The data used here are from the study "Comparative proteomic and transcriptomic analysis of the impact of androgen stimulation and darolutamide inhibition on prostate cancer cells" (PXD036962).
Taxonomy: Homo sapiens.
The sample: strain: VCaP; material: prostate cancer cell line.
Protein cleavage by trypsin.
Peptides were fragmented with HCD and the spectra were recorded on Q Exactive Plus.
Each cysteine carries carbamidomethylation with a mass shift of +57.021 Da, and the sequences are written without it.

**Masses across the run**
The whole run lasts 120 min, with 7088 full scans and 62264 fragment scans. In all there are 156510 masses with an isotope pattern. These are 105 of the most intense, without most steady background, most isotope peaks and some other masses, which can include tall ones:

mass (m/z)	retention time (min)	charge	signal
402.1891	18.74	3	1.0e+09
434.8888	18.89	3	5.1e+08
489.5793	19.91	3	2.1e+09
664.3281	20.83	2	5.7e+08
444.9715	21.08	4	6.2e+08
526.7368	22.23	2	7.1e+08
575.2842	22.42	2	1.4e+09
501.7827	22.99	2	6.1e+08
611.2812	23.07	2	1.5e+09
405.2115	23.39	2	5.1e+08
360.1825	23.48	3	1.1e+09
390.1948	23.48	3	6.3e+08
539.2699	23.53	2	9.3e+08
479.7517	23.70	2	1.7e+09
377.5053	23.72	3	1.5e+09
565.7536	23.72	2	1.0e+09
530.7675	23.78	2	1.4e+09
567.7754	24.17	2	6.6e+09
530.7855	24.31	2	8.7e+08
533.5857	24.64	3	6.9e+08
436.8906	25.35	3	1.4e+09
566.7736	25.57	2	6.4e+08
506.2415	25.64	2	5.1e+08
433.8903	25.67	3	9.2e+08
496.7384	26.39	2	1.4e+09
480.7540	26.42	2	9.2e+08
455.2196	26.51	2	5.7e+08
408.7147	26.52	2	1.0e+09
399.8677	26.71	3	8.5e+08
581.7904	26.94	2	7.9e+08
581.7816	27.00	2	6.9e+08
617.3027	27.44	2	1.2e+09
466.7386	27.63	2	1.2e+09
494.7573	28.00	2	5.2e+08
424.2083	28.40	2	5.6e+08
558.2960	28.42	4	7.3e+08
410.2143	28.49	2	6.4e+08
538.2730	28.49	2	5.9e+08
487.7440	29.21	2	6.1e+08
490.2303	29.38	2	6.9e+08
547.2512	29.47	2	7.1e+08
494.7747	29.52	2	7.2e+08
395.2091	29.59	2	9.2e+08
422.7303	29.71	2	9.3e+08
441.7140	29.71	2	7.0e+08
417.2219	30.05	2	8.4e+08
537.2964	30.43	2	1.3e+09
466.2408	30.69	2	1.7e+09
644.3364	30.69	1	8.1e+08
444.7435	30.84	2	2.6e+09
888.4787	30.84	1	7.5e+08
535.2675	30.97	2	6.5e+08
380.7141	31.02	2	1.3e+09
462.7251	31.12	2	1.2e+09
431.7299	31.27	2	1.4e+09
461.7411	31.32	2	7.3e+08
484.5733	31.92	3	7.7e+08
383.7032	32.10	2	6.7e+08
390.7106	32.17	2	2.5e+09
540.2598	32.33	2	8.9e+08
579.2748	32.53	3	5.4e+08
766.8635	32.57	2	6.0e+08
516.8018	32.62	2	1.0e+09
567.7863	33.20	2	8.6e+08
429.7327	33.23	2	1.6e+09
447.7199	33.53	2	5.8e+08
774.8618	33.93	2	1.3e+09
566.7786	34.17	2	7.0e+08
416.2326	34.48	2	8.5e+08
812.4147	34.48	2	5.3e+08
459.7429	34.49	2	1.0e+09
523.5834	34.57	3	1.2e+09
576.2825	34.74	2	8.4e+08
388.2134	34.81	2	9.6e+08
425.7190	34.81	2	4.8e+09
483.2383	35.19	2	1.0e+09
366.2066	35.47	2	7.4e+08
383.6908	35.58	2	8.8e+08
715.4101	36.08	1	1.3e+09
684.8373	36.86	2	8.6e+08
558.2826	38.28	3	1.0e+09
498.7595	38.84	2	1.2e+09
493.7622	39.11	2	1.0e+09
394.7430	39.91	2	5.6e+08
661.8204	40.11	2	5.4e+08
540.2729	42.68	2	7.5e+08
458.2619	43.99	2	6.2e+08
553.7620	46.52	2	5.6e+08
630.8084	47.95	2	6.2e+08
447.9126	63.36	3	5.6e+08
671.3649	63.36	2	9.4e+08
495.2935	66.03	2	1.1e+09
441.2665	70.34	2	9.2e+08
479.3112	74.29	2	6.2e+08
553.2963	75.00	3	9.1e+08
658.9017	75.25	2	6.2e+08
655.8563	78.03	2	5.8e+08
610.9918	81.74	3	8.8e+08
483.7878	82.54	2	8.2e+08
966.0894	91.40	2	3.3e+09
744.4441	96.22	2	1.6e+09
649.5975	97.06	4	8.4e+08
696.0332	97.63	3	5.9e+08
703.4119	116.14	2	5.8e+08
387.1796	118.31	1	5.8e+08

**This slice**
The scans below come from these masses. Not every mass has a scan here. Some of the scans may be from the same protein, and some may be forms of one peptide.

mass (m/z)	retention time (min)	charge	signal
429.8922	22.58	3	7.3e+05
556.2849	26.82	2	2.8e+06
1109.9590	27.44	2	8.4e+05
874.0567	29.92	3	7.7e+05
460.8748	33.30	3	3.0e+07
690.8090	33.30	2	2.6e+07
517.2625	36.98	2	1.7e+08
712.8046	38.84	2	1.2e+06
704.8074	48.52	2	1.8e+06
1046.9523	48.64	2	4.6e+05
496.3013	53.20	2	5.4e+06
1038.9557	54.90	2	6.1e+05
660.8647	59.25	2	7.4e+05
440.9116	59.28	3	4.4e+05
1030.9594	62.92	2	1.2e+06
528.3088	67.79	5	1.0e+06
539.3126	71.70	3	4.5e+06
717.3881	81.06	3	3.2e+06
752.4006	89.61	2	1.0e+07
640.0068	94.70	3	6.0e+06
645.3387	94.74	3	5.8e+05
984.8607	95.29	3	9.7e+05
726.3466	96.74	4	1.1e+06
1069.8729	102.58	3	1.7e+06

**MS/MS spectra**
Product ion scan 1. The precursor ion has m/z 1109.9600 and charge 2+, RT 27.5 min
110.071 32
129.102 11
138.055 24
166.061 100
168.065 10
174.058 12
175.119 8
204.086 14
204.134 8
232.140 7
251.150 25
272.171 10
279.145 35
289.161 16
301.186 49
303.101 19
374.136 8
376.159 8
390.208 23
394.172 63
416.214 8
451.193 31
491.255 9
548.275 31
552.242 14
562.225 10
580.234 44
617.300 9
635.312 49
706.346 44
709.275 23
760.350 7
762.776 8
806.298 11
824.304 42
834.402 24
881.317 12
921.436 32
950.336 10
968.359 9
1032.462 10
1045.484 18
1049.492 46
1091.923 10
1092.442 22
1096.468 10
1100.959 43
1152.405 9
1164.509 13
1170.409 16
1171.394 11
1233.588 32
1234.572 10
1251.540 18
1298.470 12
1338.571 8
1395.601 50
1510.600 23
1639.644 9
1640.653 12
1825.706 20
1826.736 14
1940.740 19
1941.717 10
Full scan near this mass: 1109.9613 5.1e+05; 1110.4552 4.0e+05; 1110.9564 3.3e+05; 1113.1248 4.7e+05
ID: (fo)-HLDGEEDGSSDQSQASGTTGGR
ID confidence: 0.90
Next best: none
Labelled peaks:
mz,ion
175.119,y1
232.140,y2
289.161,y3
390.208,y4
491.255,y5
548.275,y6
635.312,y7
706.346,y8
834.402,y9
921.436,y10
1049.492,y11
1164.509,y12
1251.540,y13
1338.571,y14
1395.601,y15
1940.740,y20
166.061,b1
279.145,b2
394.172,b3
451.193,b4
580.234,b5
709.275,b6
824.304,b7
881.317,b8
968.359,b9
1170.409,b11
1298.470,b12
617.300,y7-18
1032.462,y11-17
376.159,b3-18
562.225,b5-18
806.298,b7-18
950.336,b9-18
1152.405,b11-18
251.150,a2
552.242,a5
1100.959,parent-18^2
110.071,immonium H

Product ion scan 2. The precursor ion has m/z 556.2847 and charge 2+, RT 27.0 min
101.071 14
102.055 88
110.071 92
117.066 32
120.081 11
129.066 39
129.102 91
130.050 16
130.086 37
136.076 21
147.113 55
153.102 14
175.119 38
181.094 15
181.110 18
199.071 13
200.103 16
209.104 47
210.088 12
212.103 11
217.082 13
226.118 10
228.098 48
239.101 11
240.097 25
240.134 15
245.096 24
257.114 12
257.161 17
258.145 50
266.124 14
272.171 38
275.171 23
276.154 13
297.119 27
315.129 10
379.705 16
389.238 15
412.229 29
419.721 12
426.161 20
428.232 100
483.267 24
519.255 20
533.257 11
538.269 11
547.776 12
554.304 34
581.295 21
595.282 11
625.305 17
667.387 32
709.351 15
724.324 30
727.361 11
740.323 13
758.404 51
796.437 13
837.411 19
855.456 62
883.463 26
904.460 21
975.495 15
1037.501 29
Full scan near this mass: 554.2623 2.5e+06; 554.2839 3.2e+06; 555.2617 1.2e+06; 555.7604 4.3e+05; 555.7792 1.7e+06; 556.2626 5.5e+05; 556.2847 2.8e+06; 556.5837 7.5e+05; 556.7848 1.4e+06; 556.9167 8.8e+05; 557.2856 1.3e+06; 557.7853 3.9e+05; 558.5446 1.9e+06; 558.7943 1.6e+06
ID: (fo)-VEPPKEEQK
ID confidence: 0.85
Next best: none
Labelled peaks:
mz,ion
147.113,y1
275.171,y2
533.257,y4
758.404,y6
379.705,y6^2
855.456,y7
428.232,y7^2
257.114,b2
129.102,y1-18
130.086,y1-17
257.161,y2-18
258.145,y2-17
419.721,y7-17^2
239.101,b2-18
547.776,parent-17^2
581.295,PPKEE internal
709.351,PPKEEQ internal
101.071,immonium Q
102.055,immonium E

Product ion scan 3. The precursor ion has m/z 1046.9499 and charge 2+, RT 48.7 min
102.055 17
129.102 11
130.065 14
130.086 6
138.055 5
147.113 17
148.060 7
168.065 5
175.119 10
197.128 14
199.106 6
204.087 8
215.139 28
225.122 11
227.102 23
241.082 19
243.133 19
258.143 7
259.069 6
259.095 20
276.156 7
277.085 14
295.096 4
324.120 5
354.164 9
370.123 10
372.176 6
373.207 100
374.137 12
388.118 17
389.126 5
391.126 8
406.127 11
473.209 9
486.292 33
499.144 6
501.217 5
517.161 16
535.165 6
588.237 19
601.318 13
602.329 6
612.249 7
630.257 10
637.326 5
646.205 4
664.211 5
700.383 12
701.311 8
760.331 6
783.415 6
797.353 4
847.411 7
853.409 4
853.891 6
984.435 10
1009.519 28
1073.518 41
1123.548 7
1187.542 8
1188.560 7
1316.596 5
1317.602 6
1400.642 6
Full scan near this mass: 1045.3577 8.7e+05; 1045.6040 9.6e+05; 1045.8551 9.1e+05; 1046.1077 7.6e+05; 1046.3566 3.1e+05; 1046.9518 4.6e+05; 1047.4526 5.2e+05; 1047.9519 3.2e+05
ID: EIEEEM(ox)ENPEM(ox)VDLPEK
ID confidence: 0.99
Next best: none
Labelled peaks:
mz,ion
147.113,y1
276.156,y2
373.207,y3
486.292,y4
601.318,y5
700.383,y6
847.411,y7
1073.518,y9
1187.542,y10
1316.596,y11
243.133,b2
372.176,b3
501.217,b4
630.257,b5
129.102,y1-18
130.086,y1-17
258.143,y2-18
1009.519,y9-64
225.122,b2-18
354.164,b3-18
612.249,b5-18
102.055,a1
215.139,a2
199.106,PE-28 internal
227.102,PE internal
277.085,EM(ox) internal
374.137,PEM(ox) internal
388.118,EEM(ox)-18 internal
391.126,M(ox)EN internal
406.127,EEM(ox) internal
473.209,PEM(ox)V internal
701.311,PEM(ox)VDL internal
1317.602,y11 iso1

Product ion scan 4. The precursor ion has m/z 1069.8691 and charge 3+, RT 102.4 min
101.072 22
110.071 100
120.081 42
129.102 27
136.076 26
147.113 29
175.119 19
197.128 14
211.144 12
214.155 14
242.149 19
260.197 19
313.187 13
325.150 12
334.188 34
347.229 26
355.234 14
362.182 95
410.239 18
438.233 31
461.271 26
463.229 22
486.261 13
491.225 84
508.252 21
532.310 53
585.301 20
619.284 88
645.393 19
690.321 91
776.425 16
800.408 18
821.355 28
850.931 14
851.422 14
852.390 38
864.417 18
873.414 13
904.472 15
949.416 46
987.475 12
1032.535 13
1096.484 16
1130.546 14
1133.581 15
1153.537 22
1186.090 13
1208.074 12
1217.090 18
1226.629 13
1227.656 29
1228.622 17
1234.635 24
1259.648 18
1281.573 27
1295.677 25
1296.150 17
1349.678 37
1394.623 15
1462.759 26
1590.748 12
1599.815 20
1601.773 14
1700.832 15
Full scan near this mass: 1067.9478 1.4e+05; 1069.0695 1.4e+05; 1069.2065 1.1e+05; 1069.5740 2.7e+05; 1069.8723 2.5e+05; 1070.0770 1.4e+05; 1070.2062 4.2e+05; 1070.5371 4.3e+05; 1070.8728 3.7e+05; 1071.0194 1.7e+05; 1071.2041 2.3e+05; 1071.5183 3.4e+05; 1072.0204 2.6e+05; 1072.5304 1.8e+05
ID: (pyro)-QLHEQAMQFGQLLTHLDTTQQMIANSLK
ID confidence: 0.99
Next best: none
Labelled peaks:
mz,ion
147.113,y1
260.197,y2
347.229,y3
461.271,y4
532.310,y5
645.393,y6
776.425,y7
1032.535,y9
1133.581,y10
1234.635,y11
1349.678,y12
1462.759,y13
1599.815,y14
800.408,y14^2
1700.832,y15
850.931,y15^2
1259.648,y22^2
362.182,b3
491.225,b4
619.284,b5
690.321,b6
821.355,b7
949.416,b8
1096.484,b9
1281.573,b11
873.414,b15^2
987.475,b17^2
129.102,y1-18
1590.748,b14-18
864.417,b15-18^2
1208.074,b21-17^2
197.128,a2
334.188,a3
463.229,a4
214.155,QL-28 internal
242.149,QL internal
355.234,QLL internal
508.252,LHEQ internal
101.072,immonium Q
110.071,immonium H
120.081,immonium F

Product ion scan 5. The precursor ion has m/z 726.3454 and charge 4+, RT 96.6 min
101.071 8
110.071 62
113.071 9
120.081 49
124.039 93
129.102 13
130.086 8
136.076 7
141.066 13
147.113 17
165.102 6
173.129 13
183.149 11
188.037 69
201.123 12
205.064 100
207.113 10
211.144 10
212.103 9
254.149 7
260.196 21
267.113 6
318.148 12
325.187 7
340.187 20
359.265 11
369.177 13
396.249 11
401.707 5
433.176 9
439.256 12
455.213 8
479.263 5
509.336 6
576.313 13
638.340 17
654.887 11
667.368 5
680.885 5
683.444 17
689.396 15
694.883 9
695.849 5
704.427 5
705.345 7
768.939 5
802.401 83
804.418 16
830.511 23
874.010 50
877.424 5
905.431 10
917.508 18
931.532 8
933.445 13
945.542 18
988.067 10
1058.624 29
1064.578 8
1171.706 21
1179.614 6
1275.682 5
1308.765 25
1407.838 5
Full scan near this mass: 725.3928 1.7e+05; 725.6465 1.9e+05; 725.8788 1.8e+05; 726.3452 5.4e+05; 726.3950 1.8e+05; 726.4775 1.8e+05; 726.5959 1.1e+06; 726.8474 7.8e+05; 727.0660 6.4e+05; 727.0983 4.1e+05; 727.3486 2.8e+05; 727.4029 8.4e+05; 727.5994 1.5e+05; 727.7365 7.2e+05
ID: ISFQDFFAHPWVDLEHMPSGESLGR
ID confidence: 0.60
Next best: none
Labelled peaks:
mz,ion
705.345,y7
802.401,y8
401.707,y8^2
933.445,y9
905.431,y16^2
201.123,b2
173.129,a2
101.071,immonium Q
110.071,immonium H
120.081,immonium F
Likely co-fragmented peptide: GM(ox)LDPLEVHLLDFPNIVIK/3 at m/z 727.07, with y1 147.113, b2 205.064, y2 260.196, b3 318.148, y3 359.265, b4 433.176, y6 683.444, y7 830.511, y8 945.542, y9 1058.624, y10 1171.706, y11 1308.765, y12 1407.838

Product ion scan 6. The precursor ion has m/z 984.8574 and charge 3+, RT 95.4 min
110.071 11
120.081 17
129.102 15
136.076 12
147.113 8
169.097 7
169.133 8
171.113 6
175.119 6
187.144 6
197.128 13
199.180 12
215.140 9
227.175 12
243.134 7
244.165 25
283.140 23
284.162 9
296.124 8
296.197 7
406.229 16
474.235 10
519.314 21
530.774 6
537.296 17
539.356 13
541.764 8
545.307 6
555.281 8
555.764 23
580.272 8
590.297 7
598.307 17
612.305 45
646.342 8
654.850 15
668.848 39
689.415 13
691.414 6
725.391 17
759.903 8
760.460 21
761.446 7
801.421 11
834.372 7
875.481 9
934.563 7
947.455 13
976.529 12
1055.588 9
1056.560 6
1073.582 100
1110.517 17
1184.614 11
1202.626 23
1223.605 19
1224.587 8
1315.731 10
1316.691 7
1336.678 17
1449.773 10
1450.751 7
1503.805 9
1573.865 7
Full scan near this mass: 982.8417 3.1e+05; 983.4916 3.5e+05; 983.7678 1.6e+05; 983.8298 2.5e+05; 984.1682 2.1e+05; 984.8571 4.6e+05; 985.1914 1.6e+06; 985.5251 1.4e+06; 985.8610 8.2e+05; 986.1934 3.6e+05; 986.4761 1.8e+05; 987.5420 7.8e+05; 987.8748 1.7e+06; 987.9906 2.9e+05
ID: EID(-h2o)KNDHLYILLSTLEPTDAGILGTTK
ID confidence: 0.40
Next best: EIDKND(-h2o)HLYILLSTLEPTDAGILGTTK, 0.40
The fragments leave the site open.
Labelled peaks, taking the likeliest candidate:
mz,ion
147.113,y1
406.229,y4
519.314,y5
689.415,y7
760.460,y8
875.481,y9
976.529,y10
1073.582,y11
537.296,y11^2
1202.626,y12
1503.805,y15
243.134,b2
834.372,b7
947.455,b8
474.235,b8^2
1110.517,b9
555.764,b9^2
1223.605,b10
612.305,b10^2
1336.678,b11
668.848,b11^2
1449.773,b12
725.391,b12^2
129.102,y1-18
1056.560,y11-17
1184.614,y12-18
759.903,b13-18^2
215.140,a2
171.113,GI internal
199.180,IL-28 internal
227.175,IL internal
110.071,immonium H
136.076,immonium Y

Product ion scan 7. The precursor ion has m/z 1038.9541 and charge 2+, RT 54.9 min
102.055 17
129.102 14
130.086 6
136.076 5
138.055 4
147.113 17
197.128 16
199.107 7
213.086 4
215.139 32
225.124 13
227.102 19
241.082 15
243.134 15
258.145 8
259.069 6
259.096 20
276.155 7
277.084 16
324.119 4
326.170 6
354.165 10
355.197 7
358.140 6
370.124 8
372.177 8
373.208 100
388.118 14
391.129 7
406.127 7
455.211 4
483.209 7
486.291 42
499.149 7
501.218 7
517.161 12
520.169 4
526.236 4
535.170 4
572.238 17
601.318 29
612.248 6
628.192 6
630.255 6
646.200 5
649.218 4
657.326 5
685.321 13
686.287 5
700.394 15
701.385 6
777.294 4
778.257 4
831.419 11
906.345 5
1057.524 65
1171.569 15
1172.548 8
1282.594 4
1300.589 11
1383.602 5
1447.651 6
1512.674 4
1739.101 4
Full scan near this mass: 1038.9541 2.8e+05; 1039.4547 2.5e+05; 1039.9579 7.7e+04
Relative to scan 3, this peptide measures about 15.99 Da lighter. Shared peaks include scan 3's b4, b5, y1, y2, y3, y4, y5 and y6. Moved by the same mass: that scan's y7 to 831.419, y9 to 1057.524, y10 to 1171.569, y11 to 1300.589.
ID: EIEEEM(ox)ENPEMVDLPEK
ID confidence: 0.99
Next best: none
Labelled peaks:
mz,ion
147.113,y1
276.155,y2
373.208,y3
486.291,y4
601.318,y5
700.394,y6
831.419,y7
1057.524,y9
1171.569,y10
1300.589,y11
1447.651,y12
243.134,b2
372.177,b3
501.218,b4
630.255,b5
777.294,b6
906.345,b7
129.102,y1-18
130.086,y1-17
258.145,y2-18
355.197,y3-18
1282.594,y11-18
225.124,b2-18
354.165,b3-18
483.209,b4-18
612.248,b5-18
102.055,a1
215.139,a2
199.107,PE-28 internal
227.102,PE internal
277.084,EM(ox) internal
326.170,DLP internal
358.140,PEM internal
388.118,EEM(ox)-18 internal
391.129,M(ox)EN internal
406.127,EEM(ox) internal
455.211,DLPE internal
520.169,EM(ox)EN internal
535.170,EEEM(ox) internal
572.238,PEMVD internal
685.321,PEMVDL internal

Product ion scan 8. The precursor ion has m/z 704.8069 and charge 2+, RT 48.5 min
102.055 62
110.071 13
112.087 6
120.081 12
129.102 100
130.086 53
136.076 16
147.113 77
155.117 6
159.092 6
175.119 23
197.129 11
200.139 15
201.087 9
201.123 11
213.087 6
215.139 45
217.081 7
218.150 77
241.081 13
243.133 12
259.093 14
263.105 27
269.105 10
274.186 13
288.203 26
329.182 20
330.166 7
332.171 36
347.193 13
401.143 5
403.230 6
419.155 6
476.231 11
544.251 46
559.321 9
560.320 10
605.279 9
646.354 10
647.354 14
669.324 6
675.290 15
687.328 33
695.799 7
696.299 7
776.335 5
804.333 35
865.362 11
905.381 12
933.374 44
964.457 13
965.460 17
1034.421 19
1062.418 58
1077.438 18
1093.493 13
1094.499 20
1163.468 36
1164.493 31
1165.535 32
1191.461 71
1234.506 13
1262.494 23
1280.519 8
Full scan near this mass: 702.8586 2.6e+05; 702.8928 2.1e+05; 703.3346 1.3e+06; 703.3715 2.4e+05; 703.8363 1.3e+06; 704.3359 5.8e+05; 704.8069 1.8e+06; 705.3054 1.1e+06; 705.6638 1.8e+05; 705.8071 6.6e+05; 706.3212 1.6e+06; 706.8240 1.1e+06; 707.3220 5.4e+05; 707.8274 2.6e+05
ID: (fo)-FRPDMEEEEAK
ID confidence: 0.85
Next best: none
Labelled peaks:
mz,ion
147.113,y1
218.150,y2
347.193,y3
476.231,y4
605.279,y5
865.362,y7
1077.438,y9
332.171,b2
544.251,b4
675.290,b5
804.333,b6
933.374,b7
1062.418,b8
1191.461,b9
1262.494,b10
129.102,y1-18
130.086,y1-17
200.139,y2-18
201.123,y2-17
329.182,y3-18
330.166,y3-17
776.335,a6
905.381,a7
1034.421,a8
1163.468,a9
1234.506,a10
695.799,parent-18^2
696.299,parent-17^2
201.087,EA internal
213.087,PD internal
241.081,EE-18 internal
259.093,EE internal
102.055,immonium E
112.087,immonium R-17
120.081,immonium F

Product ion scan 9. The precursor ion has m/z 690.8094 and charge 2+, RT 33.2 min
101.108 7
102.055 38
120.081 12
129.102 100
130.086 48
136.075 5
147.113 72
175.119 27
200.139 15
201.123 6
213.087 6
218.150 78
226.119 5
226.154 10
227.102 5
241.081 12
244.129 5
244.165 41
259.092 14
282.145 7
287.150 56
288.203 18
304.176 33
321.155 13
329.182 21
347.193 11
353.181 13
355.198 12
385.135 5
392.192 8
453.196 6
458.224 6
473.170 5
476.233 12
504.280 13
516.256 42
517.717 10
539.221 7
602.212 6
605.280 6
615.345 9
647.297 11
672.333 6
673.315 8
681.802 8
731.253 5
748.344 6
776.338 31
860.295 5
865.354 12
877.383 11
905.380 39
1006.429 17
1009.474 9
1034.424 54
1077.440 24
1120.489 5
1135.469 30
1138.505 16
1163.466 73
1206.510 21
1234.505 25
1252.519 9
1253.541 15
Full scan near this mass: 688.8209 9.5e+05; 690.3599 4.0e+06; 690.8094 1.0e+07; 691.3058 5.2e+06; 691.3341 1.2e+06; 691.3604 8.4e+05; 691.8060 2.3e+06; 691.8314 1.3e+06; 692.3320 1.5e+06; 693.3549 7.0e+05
Compared with scan 8, this peptide measures about 28.00 Da lighter. Recurring here: that scan's y1, y2, y3, y4, y5, y7 and y9. Shifted by that mass: that scan's b2 to 304.176, b4 to 516.256, b5 to 647.297, b6 to 776.338, b7 to 905.380.
ID: FRPDMEEEEAK
ID confidence: 0.99
Next best: none
Labelled peaks:
mz,ion
147.113,y1
218.150,y2
347.193,y3
476.233,y4
605.280,y5
865.354,y7
1077.440,y9
539.221,y9^2
304.176,b2
516.256,b4
647.297,b5
776.338,b6
905.380,b7
453.196,b7^2
1034.424,b8
517.717,b8^2
1163.466,b9
1234.505,b10
129.102,y1-18
130.086,y1-17
200.139,y2-18
201.123,y2-17
329.182,y3-18
458.224,y4-18
287.150,b2-17
748.344,a6
877.383,a7
1006.429,a8
1135.469,a9
1206.510,a10
681.802,parent-18^2
213.087,PD internal
241.081,EE-18 internal
259.092,EE internal
473.170,PDME internal
602.212,PDMEE internal
731.253,PDMEEE internal
101.108,immonium K
102.055,immonium E
120.081,immonium F

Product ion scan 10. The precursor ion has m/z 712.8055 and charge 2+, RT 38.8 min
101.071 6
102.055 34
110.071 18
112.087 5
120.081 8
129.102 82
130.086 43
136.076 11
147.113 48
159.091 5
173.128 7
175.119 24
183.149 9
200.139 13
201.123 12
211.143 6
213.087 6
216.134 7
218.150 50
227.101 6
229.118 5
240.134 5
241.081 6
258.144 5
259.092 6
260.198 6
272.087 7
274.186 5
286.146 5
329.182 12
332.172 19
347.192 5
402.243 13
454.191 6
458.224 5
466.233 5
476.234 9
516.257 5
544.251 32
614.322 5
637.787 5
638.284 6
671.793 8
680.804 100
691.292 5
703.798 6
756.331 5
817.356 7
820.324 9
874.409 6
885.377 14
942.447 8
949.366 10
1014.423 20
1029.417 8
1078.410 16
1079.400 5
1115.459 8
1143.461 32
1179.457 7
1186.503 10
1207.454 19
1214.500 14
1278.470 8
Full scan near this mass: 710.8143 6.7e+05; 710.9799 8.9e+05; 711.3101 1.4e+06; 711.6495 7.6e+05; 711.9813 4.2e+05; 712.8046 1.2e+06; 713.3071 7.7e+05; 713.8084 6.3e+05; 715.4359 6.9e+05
Against scan 8, this peptide measures about 16.00 Da heavier. The peaks in common include scan 8's b2, b4, y1, y2, y3 and y4. Shifted by that mass: scan 8's b5 to 691.292, b6 to 820.324, b7 to 949.366, b8 to 1078.410, b9 to 1207.454.
ID: (fo)-FRPDM(ox)EEEEAK
ID confidence: 0.80
Next best: none
Labelled peaks:
mz,ion
147.113,y1
218.150,y2
347.192,y3
476.234,y4
332.172,b2
544.251,b4
691.292,b5
820.324,b6
949.366,b7
1078.410,b8
1207.454,b9
129.102,y1-18
130.086,y1-17
200.139,y2-18
201.123,y2-17
329.182,y3-18
458.224,y4-18
817.356,y7-64
756.331,b6-64
885.377,b7-64
1143.461,b9-64
1214.500,b10-64
516.257,a4
1179.457,a9
680.804,parent-64^2
703.798,parent-18^2
102.055,immonium E
112.087,immonium R-17
120.081,immonium F

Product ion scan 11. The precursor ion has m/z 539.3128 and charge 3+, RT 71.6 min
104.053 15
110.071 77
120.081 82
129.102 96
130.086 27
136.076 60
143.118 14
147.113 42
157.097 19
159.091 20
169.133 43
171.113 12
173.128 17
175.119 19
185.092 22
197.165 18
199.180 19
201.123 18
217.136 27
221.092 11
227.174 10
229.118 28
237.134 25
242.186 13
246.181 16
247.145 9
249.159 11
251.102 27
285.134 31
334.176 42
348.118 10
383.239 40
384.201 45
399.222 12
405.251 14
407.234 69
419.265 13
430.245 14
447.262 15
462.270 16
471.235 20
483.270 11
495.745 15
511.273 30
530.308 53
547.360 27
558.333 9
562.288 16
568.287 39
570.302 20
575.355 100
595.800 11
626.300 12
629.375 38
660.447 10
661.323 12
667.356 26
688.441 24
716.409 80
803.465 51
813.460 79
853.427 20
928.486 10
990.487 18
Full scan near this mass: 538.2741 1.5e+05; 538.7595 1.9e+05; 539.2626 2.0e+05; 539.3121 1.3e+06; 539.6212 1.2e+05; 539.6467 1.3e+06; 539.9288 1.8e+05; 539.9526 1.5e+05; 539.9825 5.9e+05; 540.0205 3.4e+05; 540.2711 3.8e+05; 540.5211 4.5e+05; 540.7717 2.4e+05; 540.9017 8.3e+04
ID: KLYGLLDPSVFHVK
ID confidence: 0.99
Next best: none
Labelled peaks:
mz,ion
147.113,y1
246.181,y2
383.239,y3
530.308,y4
629.375,y5
716.409,y6
813.460,y7
407.234,y7^2
928.486,y8
242.186,b2
405.251,b3
462.270,b4
575.355,b5
688.441,b6
803.465,b7
129.102,y1-18
130.086,y1-17
558.333,b5-17
547.360,a5
660.447,a6
143.118,GL-28 internal
157.097,PS-28 internal
171.113,GL internal
185.092,PS internal
199.180,LL-28 internal
201.123,LD-28 internal
221.092,YG internal
227.174,LL internal
229.118,LD internal
237.134,HV internal
247.145,VF internal
285.134,FH internal
334.176,LYG internal
384.201,VFH internal
399.222,GLLD internal
447.262,LYGL internal
471.235,SVFH internal
483.270,VFHV internal
568.287,PSVFH internal
667.356,PSVFHV internal
110.071,immonium H
120.081,immonium F
136.076,immonium Y

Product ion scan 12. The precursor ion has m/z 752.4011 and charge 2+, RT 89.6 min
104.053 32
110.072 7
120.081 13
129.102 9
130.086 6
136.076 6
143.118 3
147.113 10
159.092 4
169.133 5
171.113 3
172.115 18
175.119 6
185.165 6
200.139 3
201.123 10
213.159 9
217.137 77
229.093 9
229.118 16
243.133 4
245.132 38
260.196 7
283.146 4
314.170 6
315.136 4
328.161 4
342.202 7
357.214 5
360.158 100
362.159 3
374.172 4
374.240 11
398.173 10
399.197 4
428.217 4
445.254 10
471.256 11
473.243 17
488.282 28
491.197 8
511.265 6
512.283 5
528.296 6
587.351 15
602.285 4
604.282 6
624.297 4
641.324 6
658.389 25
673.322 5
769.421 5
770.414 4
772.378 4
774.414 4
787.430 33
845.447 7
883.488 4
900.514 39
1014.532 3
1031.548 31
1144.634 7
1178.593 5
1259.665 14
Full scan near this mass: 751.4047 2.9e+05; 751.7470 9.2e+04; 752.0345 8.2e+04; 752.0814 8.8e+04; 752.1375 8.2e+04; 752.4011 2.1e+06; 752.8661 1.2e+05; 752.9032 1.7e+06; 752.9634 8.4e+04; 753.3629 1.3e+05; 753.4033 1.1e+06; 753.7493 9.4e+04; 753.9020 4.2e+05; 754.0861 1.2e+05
ID: MLDLMLEAVNNIK
ID confidence: 0.99
Next best: none
Labelled peaks:
mz,ion
147.113,y1
260.196,y2
374.240,y3
488.282,y4
587.351,y5
658.389,y6
787.430,y7
900.514,y8
1031.548,y9
1144.634,y10
1259.665,y11
245.132,b2
360.158,b3
473.243,b4
604.282,b5
129.102,y1-18
130.086,y1-17
357.214,y3-17
471.256,y4-17
769.421,y7-18
883.488,y8-17
1014.532,y9-17
217.137,a2
143.118,AV-28 internal
171.113,AV internal
201.123,LD-28 internal
229.093,NN internal
229.118,LD internal
243.133,LE internal
314.170,LEA internal
328.161,VNN internal
342.202,LDL internal
374.172,MLE internal
399.197,AVNN internal
104.053,immonium M

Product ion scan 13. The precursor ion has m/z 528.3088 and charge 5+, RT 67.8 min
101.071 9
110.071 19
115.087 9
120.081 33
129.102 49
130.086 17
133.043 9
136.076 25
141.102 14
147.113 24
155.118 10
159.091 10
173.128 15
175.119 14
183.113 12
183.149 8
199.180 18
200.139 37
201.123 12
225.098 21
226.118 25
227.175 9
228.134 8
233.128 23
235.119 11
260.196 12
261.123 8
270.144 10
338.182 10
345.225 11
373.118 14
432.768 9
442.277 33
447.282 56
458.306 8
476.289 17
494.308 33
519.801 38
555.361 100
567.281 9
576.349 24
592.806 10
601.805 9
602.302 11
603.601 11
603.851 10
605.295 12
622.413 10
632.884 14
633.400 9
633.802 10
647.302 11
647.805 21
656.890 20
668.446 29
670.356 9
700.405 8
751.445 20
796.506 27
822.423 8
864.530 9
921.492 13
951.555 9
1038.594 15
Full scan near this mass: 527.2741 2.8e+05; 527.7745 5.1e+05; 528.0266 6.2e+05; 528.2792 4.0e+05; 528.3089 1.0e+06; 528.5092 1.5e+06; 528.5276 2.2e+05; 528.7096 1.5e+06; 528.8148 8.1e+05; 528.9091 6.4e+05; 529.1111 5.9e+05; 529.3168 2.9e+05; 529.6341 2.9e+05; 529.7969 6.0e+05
ID: NISHLDLKPQNILLSSLEKPHLK
ID confidence: 0.99
Next best: none
Labelled peaks:
mz,ion
147.113,y1
260.196,y2
494.308,y4
751.445,y6
864.530,y7
432.768,y7^2
951.555,y8
476.289,y8^2
1038.594,y9
519.801,y9^2
632.884,y11^2
228.134,b2
129.102,y1-18
130.086,y1-17
200.139,a2
338.182,ISH internal
101.071,immonium Q
110.071,immonium H

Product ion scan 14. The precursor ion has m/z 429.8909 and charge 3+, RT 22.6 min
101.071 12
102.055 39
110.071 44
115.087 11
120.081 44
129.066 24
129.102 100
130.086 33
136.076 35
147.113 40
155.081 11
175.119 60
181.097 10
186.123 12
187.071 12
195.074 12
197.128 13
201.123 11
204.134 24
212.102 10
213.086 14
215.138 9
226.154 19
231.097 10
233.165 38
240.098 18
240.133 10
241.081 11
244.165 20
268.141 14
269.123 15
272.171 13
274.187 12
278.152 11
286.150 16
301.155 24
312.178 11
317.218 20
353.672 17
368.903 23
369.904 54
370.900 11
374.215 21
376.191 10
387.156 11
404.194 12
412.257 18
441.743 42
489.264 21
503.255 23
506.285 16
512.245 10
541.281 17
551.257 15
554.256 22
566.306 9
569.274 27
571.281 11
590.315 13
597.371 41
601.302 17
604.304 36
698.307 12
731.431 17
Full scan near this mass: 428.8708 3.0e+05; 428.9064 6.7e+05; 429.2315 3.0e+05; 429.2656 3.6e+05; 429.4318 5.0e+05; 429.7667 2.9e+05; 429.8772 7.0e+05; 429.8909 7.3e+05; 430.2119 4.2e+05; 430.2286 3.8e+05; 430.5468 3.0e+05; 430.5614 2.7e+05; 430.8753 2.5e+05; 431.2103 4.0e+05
ID: KVDNNLTEAQR
ID confidence: 0.90
Next best: none
Labelled peaks:
mz,ion
175.119,y1
374.215,y3
503.255,y4
604.304,y5
571.281,b5
286.150,b5^2
554.256,b5-17
101.071,immonium Q
102.055,immonium E

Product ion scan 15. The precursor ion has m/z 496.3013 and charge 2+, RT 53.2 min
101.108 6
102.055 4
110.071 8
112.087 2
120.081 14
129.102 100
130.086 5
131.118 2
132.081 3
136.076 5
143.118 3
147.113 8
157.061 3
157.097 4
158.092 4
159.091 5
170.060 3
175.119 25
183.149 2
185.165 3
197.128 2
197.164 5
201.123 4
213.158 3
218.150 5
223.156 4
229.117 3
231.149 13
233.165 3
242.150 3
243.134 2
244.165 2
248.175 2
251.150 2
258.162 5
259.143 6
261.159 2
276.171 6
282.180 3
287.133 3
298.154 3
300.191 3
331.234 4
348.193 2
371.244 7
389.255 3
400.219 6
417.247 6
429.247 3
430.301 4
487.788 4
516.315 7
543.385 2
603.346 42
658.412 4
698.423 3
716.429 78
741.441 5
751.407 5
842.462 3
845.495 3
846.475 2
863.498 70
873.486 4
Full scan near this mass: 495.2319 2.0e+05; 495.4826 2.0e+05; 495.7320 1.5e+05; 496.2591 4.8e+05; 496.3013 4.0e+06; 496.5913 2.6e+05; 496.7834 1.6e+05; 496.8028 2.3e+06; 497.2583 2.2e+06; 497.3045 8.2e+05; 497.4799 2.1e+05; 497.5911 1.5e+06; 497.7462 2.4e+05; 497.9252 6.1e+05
ID: KFLSVLER
ID confidence: 0.99
Next best: none
Labelled peaks:
mz,ion
175.119,y1
417.247,y3
516.315,y4
603.346,y5
716.429,y6
863.498,y7
276.171,b2
389.255,b3
158.092,y1-17
287.133,y2-17
400.219,y3-17
698.423,y6-18
845.495,y7-18
846.475,y7-17
258.162,b2-18
259.143,b2-17
371.244,b3-18
101.108,a1
248.175,a2
487.788,parent-17^2
185.165,VL-28 internal
201.123,LS internal
213.158,VL internal
233.165,FL-28 internal
243.134,LE internal
261.159,FL internal
282.180,LSV-18 internal
300.191,LSV internal
348.193,FLS internal
102.055,immonium E
112.087,immonium R-17
120.081,immonium F
Likely co-fragmented peptide: WKDSDEADLVLAK/3 at m/z 497.26, with y1 147.113, y2 218.150, y3 331.234, y4 430.301, y5 543.385, y6 658.412

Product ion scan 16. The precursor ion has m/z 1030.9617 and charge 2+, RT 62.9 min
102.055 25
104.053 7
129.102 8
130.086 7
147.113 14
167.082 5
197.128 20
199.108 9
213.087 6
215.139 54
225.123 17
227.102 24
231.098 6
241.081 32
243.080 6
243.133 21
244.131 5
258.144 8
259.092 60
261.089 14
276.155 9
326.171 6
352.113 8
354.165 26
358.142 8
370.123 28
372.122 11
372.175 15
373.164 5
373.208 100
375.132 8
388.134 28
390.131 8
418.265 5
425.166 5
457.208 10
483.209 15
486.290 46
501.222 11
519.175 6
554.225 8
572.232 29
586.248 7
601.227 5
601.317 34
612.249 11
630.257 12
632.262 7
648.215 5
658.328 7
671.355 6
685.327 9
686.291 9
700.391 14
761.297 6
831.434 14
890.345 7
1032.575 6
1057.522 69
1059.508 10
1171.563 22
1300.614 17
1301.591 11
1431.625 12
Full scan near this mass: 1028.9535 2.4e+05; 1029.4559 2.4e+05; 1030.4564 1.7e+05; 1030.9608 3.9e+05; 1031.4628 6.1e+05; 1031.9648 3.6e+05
Against scan 7, the neutral mass is about 15.98 Da lighter. The peaks in common include that scan's y3, y4, y5, y6, y7, y9, y10 and y11. Moved by the same mass: scan 7's b6 to 761.297, b7 to 890.345.
ID: EIEEEMENPEMVDLPEK
ID confidence: 0.99
Next best: none
Labelled peaks:
mz,ion
147.113,y1
276.155,y2
373.208,y3
486.290,y4
601.317,y5
700.391,y6
831.434,y7
1057.522,y9
1171.563,y10
1300.614,y11
1431.625,y12
243.133,b2
372.175,b3
501.222,b4
630.257,b5
761.297,b6
890.345,b7
129.102,y1-18
130.086,y1-17
258.144,y2-18
225.123,b2-18
354.165,b3-18
483.209,b4-18
612.249,b5-18
102.055,a1
215.139,a2
199.108,PE-28 internal
227.102,PE internal
231.098,EE-28 internal
241.081,EE-18 internal
243.080,EM-18 internal
259.092,EE internal
261.089,EM internal
326.171,DLP internal
358.142,PEM internal
370.123,EEE-18 internal
372.122,EEM-18 internal
375.132,MEN internal
388.134,EEE internal
390.131,EEM internal
457.208,PEMV internal
519.175,EEEM internal
104.053,immonium M

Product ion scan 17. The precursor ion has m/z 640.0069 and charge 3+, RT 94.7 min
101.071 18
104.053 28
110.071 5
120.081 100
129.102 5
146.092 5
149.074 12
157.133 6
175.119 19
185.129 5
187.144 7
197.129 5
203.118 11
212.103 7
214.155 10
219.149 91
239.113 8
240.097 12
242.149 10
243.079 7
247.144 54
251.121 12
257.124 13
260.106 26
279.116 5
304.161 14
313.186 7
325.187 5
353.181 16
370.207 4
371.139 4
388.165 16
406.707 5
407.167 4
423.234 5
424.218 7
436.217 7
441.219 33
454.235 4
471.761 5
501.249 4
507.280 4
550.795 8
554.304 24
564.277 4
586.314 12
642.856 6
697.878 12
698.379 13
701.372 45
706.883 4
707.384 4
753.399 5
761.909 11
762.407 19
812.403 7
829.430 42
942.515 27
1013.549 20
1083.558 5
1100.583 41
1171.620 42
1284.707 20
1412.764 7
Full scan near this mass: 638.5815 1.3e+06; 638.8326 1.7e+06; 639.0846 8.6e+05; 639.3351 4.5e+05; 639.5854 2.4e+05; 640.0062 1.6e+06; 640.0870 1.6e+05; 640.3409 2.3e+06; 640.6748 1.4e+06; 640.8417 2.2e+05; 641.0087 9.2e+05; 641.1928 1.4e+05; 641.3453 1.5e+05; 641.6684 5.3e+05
ID: VFMQQLASALQFLHER
ID confidence: 0.99
Next best: none
Labelled peaks:
mz,ion
175.119,y1
304.161,y2
441.219,y3
554.304,y4
701.372,y5
829.430,y6
942.515,y7
471.761,y7^2
1013.549,y8
507.280,y8^2
1100.583,y9
550.795,y9^2
1171.620,y10
586.314,y10^2
1284.707,y11
642.856,y11^2
1412.764,y12
706.883,y12^2
247.144,b2
812.403,y6-17
406.707,y6-17^2
1083.558,y9-17
697.878,y12-18^2
761.909,y13-18^2
762.407,y13-17^2
219.149,a2
157.133,LA-28 internal
185.129,LA internal
214.155,QL-28 internal
242.149,QL internal
251.121,FM-28 internal
257.124,QQ internal
260.106,MQ internal
279.116,FM internal
313.186,QLA internal
370.207,QQL internal
388.165,MQQ internal
501.249,MQQL internal
101.071,immonium Q
104.053,immonium M
110.071,immonium H
120.081,immonium F
698.379,y12-18^2 iso1
707.384,y12^2 iso1

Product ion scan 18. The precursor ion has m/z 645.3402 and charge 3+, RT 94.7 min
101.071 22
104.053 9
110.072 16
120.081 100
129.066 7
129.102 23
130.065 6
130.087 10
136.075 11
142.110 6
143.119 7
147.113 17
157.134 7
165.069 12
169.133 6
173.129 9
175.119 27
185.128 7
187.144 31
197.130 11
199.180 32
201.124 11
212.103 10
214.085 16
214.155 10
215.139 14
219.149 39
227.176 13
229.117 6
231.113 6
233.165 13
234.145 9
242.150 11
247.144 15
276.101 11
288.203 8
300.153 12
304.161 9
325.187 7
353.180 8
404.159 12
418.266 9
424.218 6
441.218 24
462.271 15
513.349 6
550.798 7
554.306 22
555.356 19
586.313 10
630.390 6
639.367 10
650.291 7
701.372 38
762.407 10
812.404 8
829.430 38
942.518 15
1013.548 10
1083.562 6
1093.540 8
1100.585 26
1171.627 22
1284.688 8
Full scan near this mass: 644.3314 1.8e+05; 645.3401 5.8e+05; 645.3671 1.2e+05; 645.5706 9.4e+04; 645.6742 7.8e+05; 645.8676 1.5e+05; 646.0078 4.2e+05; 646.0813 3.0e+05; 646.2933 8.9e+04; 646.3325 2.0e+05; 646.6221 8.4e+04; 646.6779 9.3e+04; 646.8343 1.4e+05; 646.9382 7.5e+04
Against scan 17, the neutral mass is about 16.00 Da heavier. The peaks in common include that scan's y6, y7, y8, y9, y9^2, y10, y10^2 and y11.
ID: VFM(ox)QQLASALQFLHER
ID confidence: 0.99
Next best: none
Labelled peaks:
mz,ion
175.119,y1
304.161,y2
441.218,y3
554.306,y4
701.372,y5
829.430,y6
942.518,y7
1013.548,y8
1100.585,y9
550.798,y9^2
1171.627,y10
586.313,y10^2
1284.688,y11
247.144,b2
650.291,b5
812.404,y6-17
1083.562,y9-17
762.407,y13-17^2
219.149,a2
157.134,LA-28 internal
185.128,LA internal
214.155,QL-28 internal
242.150,QL internal
276.101,M(ox)Q internal
404.159,M(ox)QQ internal
101.071,immonium Q
104.053,immonium M
110.072,immonium H
120.081,immonium F

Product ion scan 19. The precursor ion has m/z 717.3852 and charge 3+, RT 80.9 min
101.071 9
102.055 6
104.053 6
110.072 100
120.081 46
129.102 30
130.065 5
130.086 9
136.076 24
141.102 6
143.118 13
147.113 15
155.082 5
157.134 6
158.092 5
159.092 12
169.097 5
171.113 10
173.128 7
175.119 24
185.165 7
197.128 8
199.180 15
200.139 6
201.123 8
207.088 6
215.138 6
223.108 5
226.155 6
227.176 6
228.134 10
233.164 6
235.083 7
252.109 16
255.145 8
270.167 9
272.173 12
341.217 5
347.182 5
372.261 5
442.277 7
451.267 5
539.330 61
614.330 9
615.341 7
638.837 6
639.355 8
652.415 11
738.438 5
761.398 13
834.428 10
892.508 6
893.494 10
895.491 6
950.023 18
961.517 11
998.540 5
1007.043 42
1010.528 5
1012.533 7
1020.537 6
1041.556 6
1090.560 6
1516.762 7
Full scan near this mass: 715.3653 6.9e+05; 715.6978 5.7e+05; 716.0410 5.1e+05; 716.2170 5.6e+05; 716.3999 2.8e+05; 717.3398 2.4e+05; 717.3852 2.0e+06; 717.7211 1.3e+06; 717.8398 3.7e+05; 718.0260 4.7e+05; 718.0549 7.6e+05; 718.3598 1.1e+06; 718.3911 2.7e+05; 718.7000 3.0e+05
ID: HNLLRPETVESLFYLYR
ID confidence: 0.99
Next best: none
Labelled peaks:
mz,ion
175.119,y1
451.267,y3
614.330,y4
761.398,y5
1090.560,y8
1516.762,y12
950.023,y15^2
1007.043,y16^2
252.109,b2
961.517,b8
638.837,b11^2
158.092,y1-17
998.540,y16-17^2
235.083,b2-17
347.182,b3-18
173.128,TV-28 internal
199.180,LL-28 internal
200.139,NL-28 internal
201.123,TV internal
227.176,LL internal
228.134,NL internal
341.217,NLL internal
102.055,immonium E
110.072,immonium H
120.081,immonium F
136.076,immonium Y

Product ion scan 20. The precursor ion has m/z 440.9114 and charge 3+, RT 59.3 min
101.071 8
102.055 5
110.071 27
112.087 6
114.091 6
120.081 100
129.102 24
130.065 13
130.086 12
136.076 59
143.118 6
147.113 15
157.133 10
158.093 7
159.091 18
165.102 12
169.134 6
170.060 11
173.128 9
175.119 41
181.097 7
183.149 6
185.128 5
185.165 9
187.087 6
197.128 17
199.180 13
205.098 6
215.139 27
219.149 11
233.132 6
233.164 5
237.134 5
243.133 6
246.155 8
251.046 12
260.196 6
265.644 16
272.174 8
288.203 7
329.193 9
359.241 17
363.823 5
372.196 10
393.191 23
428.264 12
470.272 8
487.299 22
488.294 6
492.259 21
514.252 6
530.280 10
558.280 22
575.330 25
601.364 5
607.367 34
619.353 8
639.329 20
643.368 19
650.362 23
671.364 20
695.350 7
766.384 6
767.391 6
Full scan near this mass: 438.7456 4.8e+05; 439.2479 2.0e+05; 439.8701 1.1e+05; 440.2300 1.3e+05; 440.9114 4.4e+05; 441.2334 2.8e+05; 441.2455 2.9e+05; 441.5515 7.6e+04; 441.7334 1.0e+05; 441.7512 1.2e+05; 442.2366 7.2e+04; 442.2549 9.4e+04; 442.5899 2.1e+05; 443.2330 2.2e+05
ID: RNTWLYQALR
ID confidence: 0.99
Next best: none
Labelled peaks:
mz,ion
175.119,y1
288.203,y2
359.241,y3
487.299,y4
650.362,y5
372.196,b3
558.280,b4
671.364,b5
158.093,y1-17
470.272,y4-17
530.280,a4
643.368,a5
101.071,immonium Q
112.087,immonium R-17
136.076,immonium Y
159.091,immonium W

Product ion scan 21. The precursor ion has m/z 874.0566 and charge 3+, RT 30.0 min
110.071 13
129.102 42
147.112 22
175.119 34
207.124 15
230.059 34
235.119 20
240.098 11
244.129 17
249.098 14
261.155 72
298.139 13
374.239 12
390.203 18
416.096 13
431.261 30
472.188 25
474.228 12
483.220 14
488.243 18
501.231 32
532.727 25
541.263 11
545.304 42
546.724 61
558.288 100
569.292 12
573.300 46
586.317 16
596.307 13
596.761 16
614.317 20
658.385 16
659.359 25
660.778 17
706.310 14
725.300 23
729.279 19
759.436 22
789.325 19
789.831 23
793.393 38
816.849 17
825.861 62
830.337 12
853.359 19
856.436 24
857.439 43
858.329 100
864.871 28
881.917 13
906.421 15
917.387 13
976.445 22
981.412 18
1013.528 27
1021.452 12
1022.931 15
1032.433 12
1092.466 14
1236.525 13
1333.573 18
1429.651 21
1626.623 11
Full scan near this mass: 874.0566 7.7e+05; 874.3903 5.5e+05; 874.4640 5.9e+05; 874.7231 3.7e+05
ID: M(ox)QVD(-h2o)QEEPHVEEQQQQTPAENK
ID confidence: 0.80
Next best: none
Labelled peaks:
mz,ion
147.112,y1
261.155,y2
558.288,y5
1429.651,y12
881.917,y15^2
472.188,b4
729.279,b6
858.329,b7
546.724,b9^2
660.778,b11^2
725.300,b12^2
789.325,b13^2
853.359,b14^2
917.387,b15^2
981.412,b16^2
129.102,y1-18
244.129,y2-17
541.263,y5-17
1022.931,b17-18^2
830.337,a7
298.139,PAE internal
110.071,immonium H
789.831,b13^2 iso1

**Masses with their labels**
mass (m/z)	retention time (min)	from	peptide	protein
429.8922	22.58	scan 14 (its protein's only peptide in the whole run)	KVDNNLTEAQR	ABCG1 (rests on one peptide)
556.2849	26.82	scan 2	(fo)-VEPPKEEQK	HSPA4
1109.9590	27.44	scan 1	(fo)-HLDGEEDGSSDQSQASGTTGGR	MAGED2
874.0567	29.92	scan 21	M(ox)QVD(-h2o)QEEPHVEEQQQQTPAENK (uncertain)	HSPA4, if the peptide is right
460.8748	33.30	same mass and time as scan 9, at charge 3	FRPDMEEEEAK	PSMB7
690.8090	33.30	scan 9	FRPDMEEEEAK	PSMB7
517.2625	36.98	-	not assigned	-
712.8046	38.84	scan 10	(fo)-FRPDM(ox)EEEEAK (uncertain)	PSMB7, if the peptide is right
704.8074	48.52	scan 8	(fo)-FRPDMEEEEAK	PSMB7
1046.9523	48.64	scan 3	EIEEEM(ox)ENPEM(ox)VDLPEK	MTA1
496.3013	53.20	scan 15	KFLSVLER	EPHX1
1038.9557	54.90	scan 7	EIEEEM(ox)ENPEMVDLPEK	MTA1
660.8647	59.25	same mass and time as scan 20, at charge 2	RNTWLYQALR	CTBP2
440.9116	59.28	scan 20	RNTWLYQALR	CTBP2
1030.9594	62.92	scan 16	EIEEEMENPEMVDLPEK	MTA1
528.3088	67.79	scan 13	NISHLDLKPQNILLSSLEKPHLK	ULK3
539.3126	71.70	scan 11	KLYGLLDPSVFHVK	NOC4L
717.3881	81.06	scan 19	HNLLRPETVESLFYLYR	MAN1B1
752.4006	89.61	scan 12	MLDLMLEAVNNIK	GALNT3
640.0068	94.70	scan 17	VFMQQLASALQFLHER	ULK3
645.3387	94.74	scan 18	VFM(ox)QQLASALQFLHER	ULK3
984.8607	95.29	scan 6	EID(-h2o)KNDHLYILLSTLEPTDAGILGTTK (site uncertain)	MAGED2
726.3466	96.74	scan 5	ISFQDFFAHPWVDLEHMPSGESLGR (uncertain)	ULK3, if the peptide is right
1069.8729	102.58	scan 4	(pyro)-QLHEQAMQFGQLLTHLDTTQQMIANSLK	DCTN2

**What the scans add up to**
- Scans 1 and 6: 2 peptides of Melanoma-associated antigen D2 (MAGED2, Q9UNF1). These scans cover residues 182-203 and 338-364 of its 606 residues.
- Scans 13, 17 and 18: 2 peptides of Serine/threonine-protein kinase ULK3 (ULK3, Q6PHR2). These scans cover residues 116-154 of its 472 residues. Scan 5 may belong here too.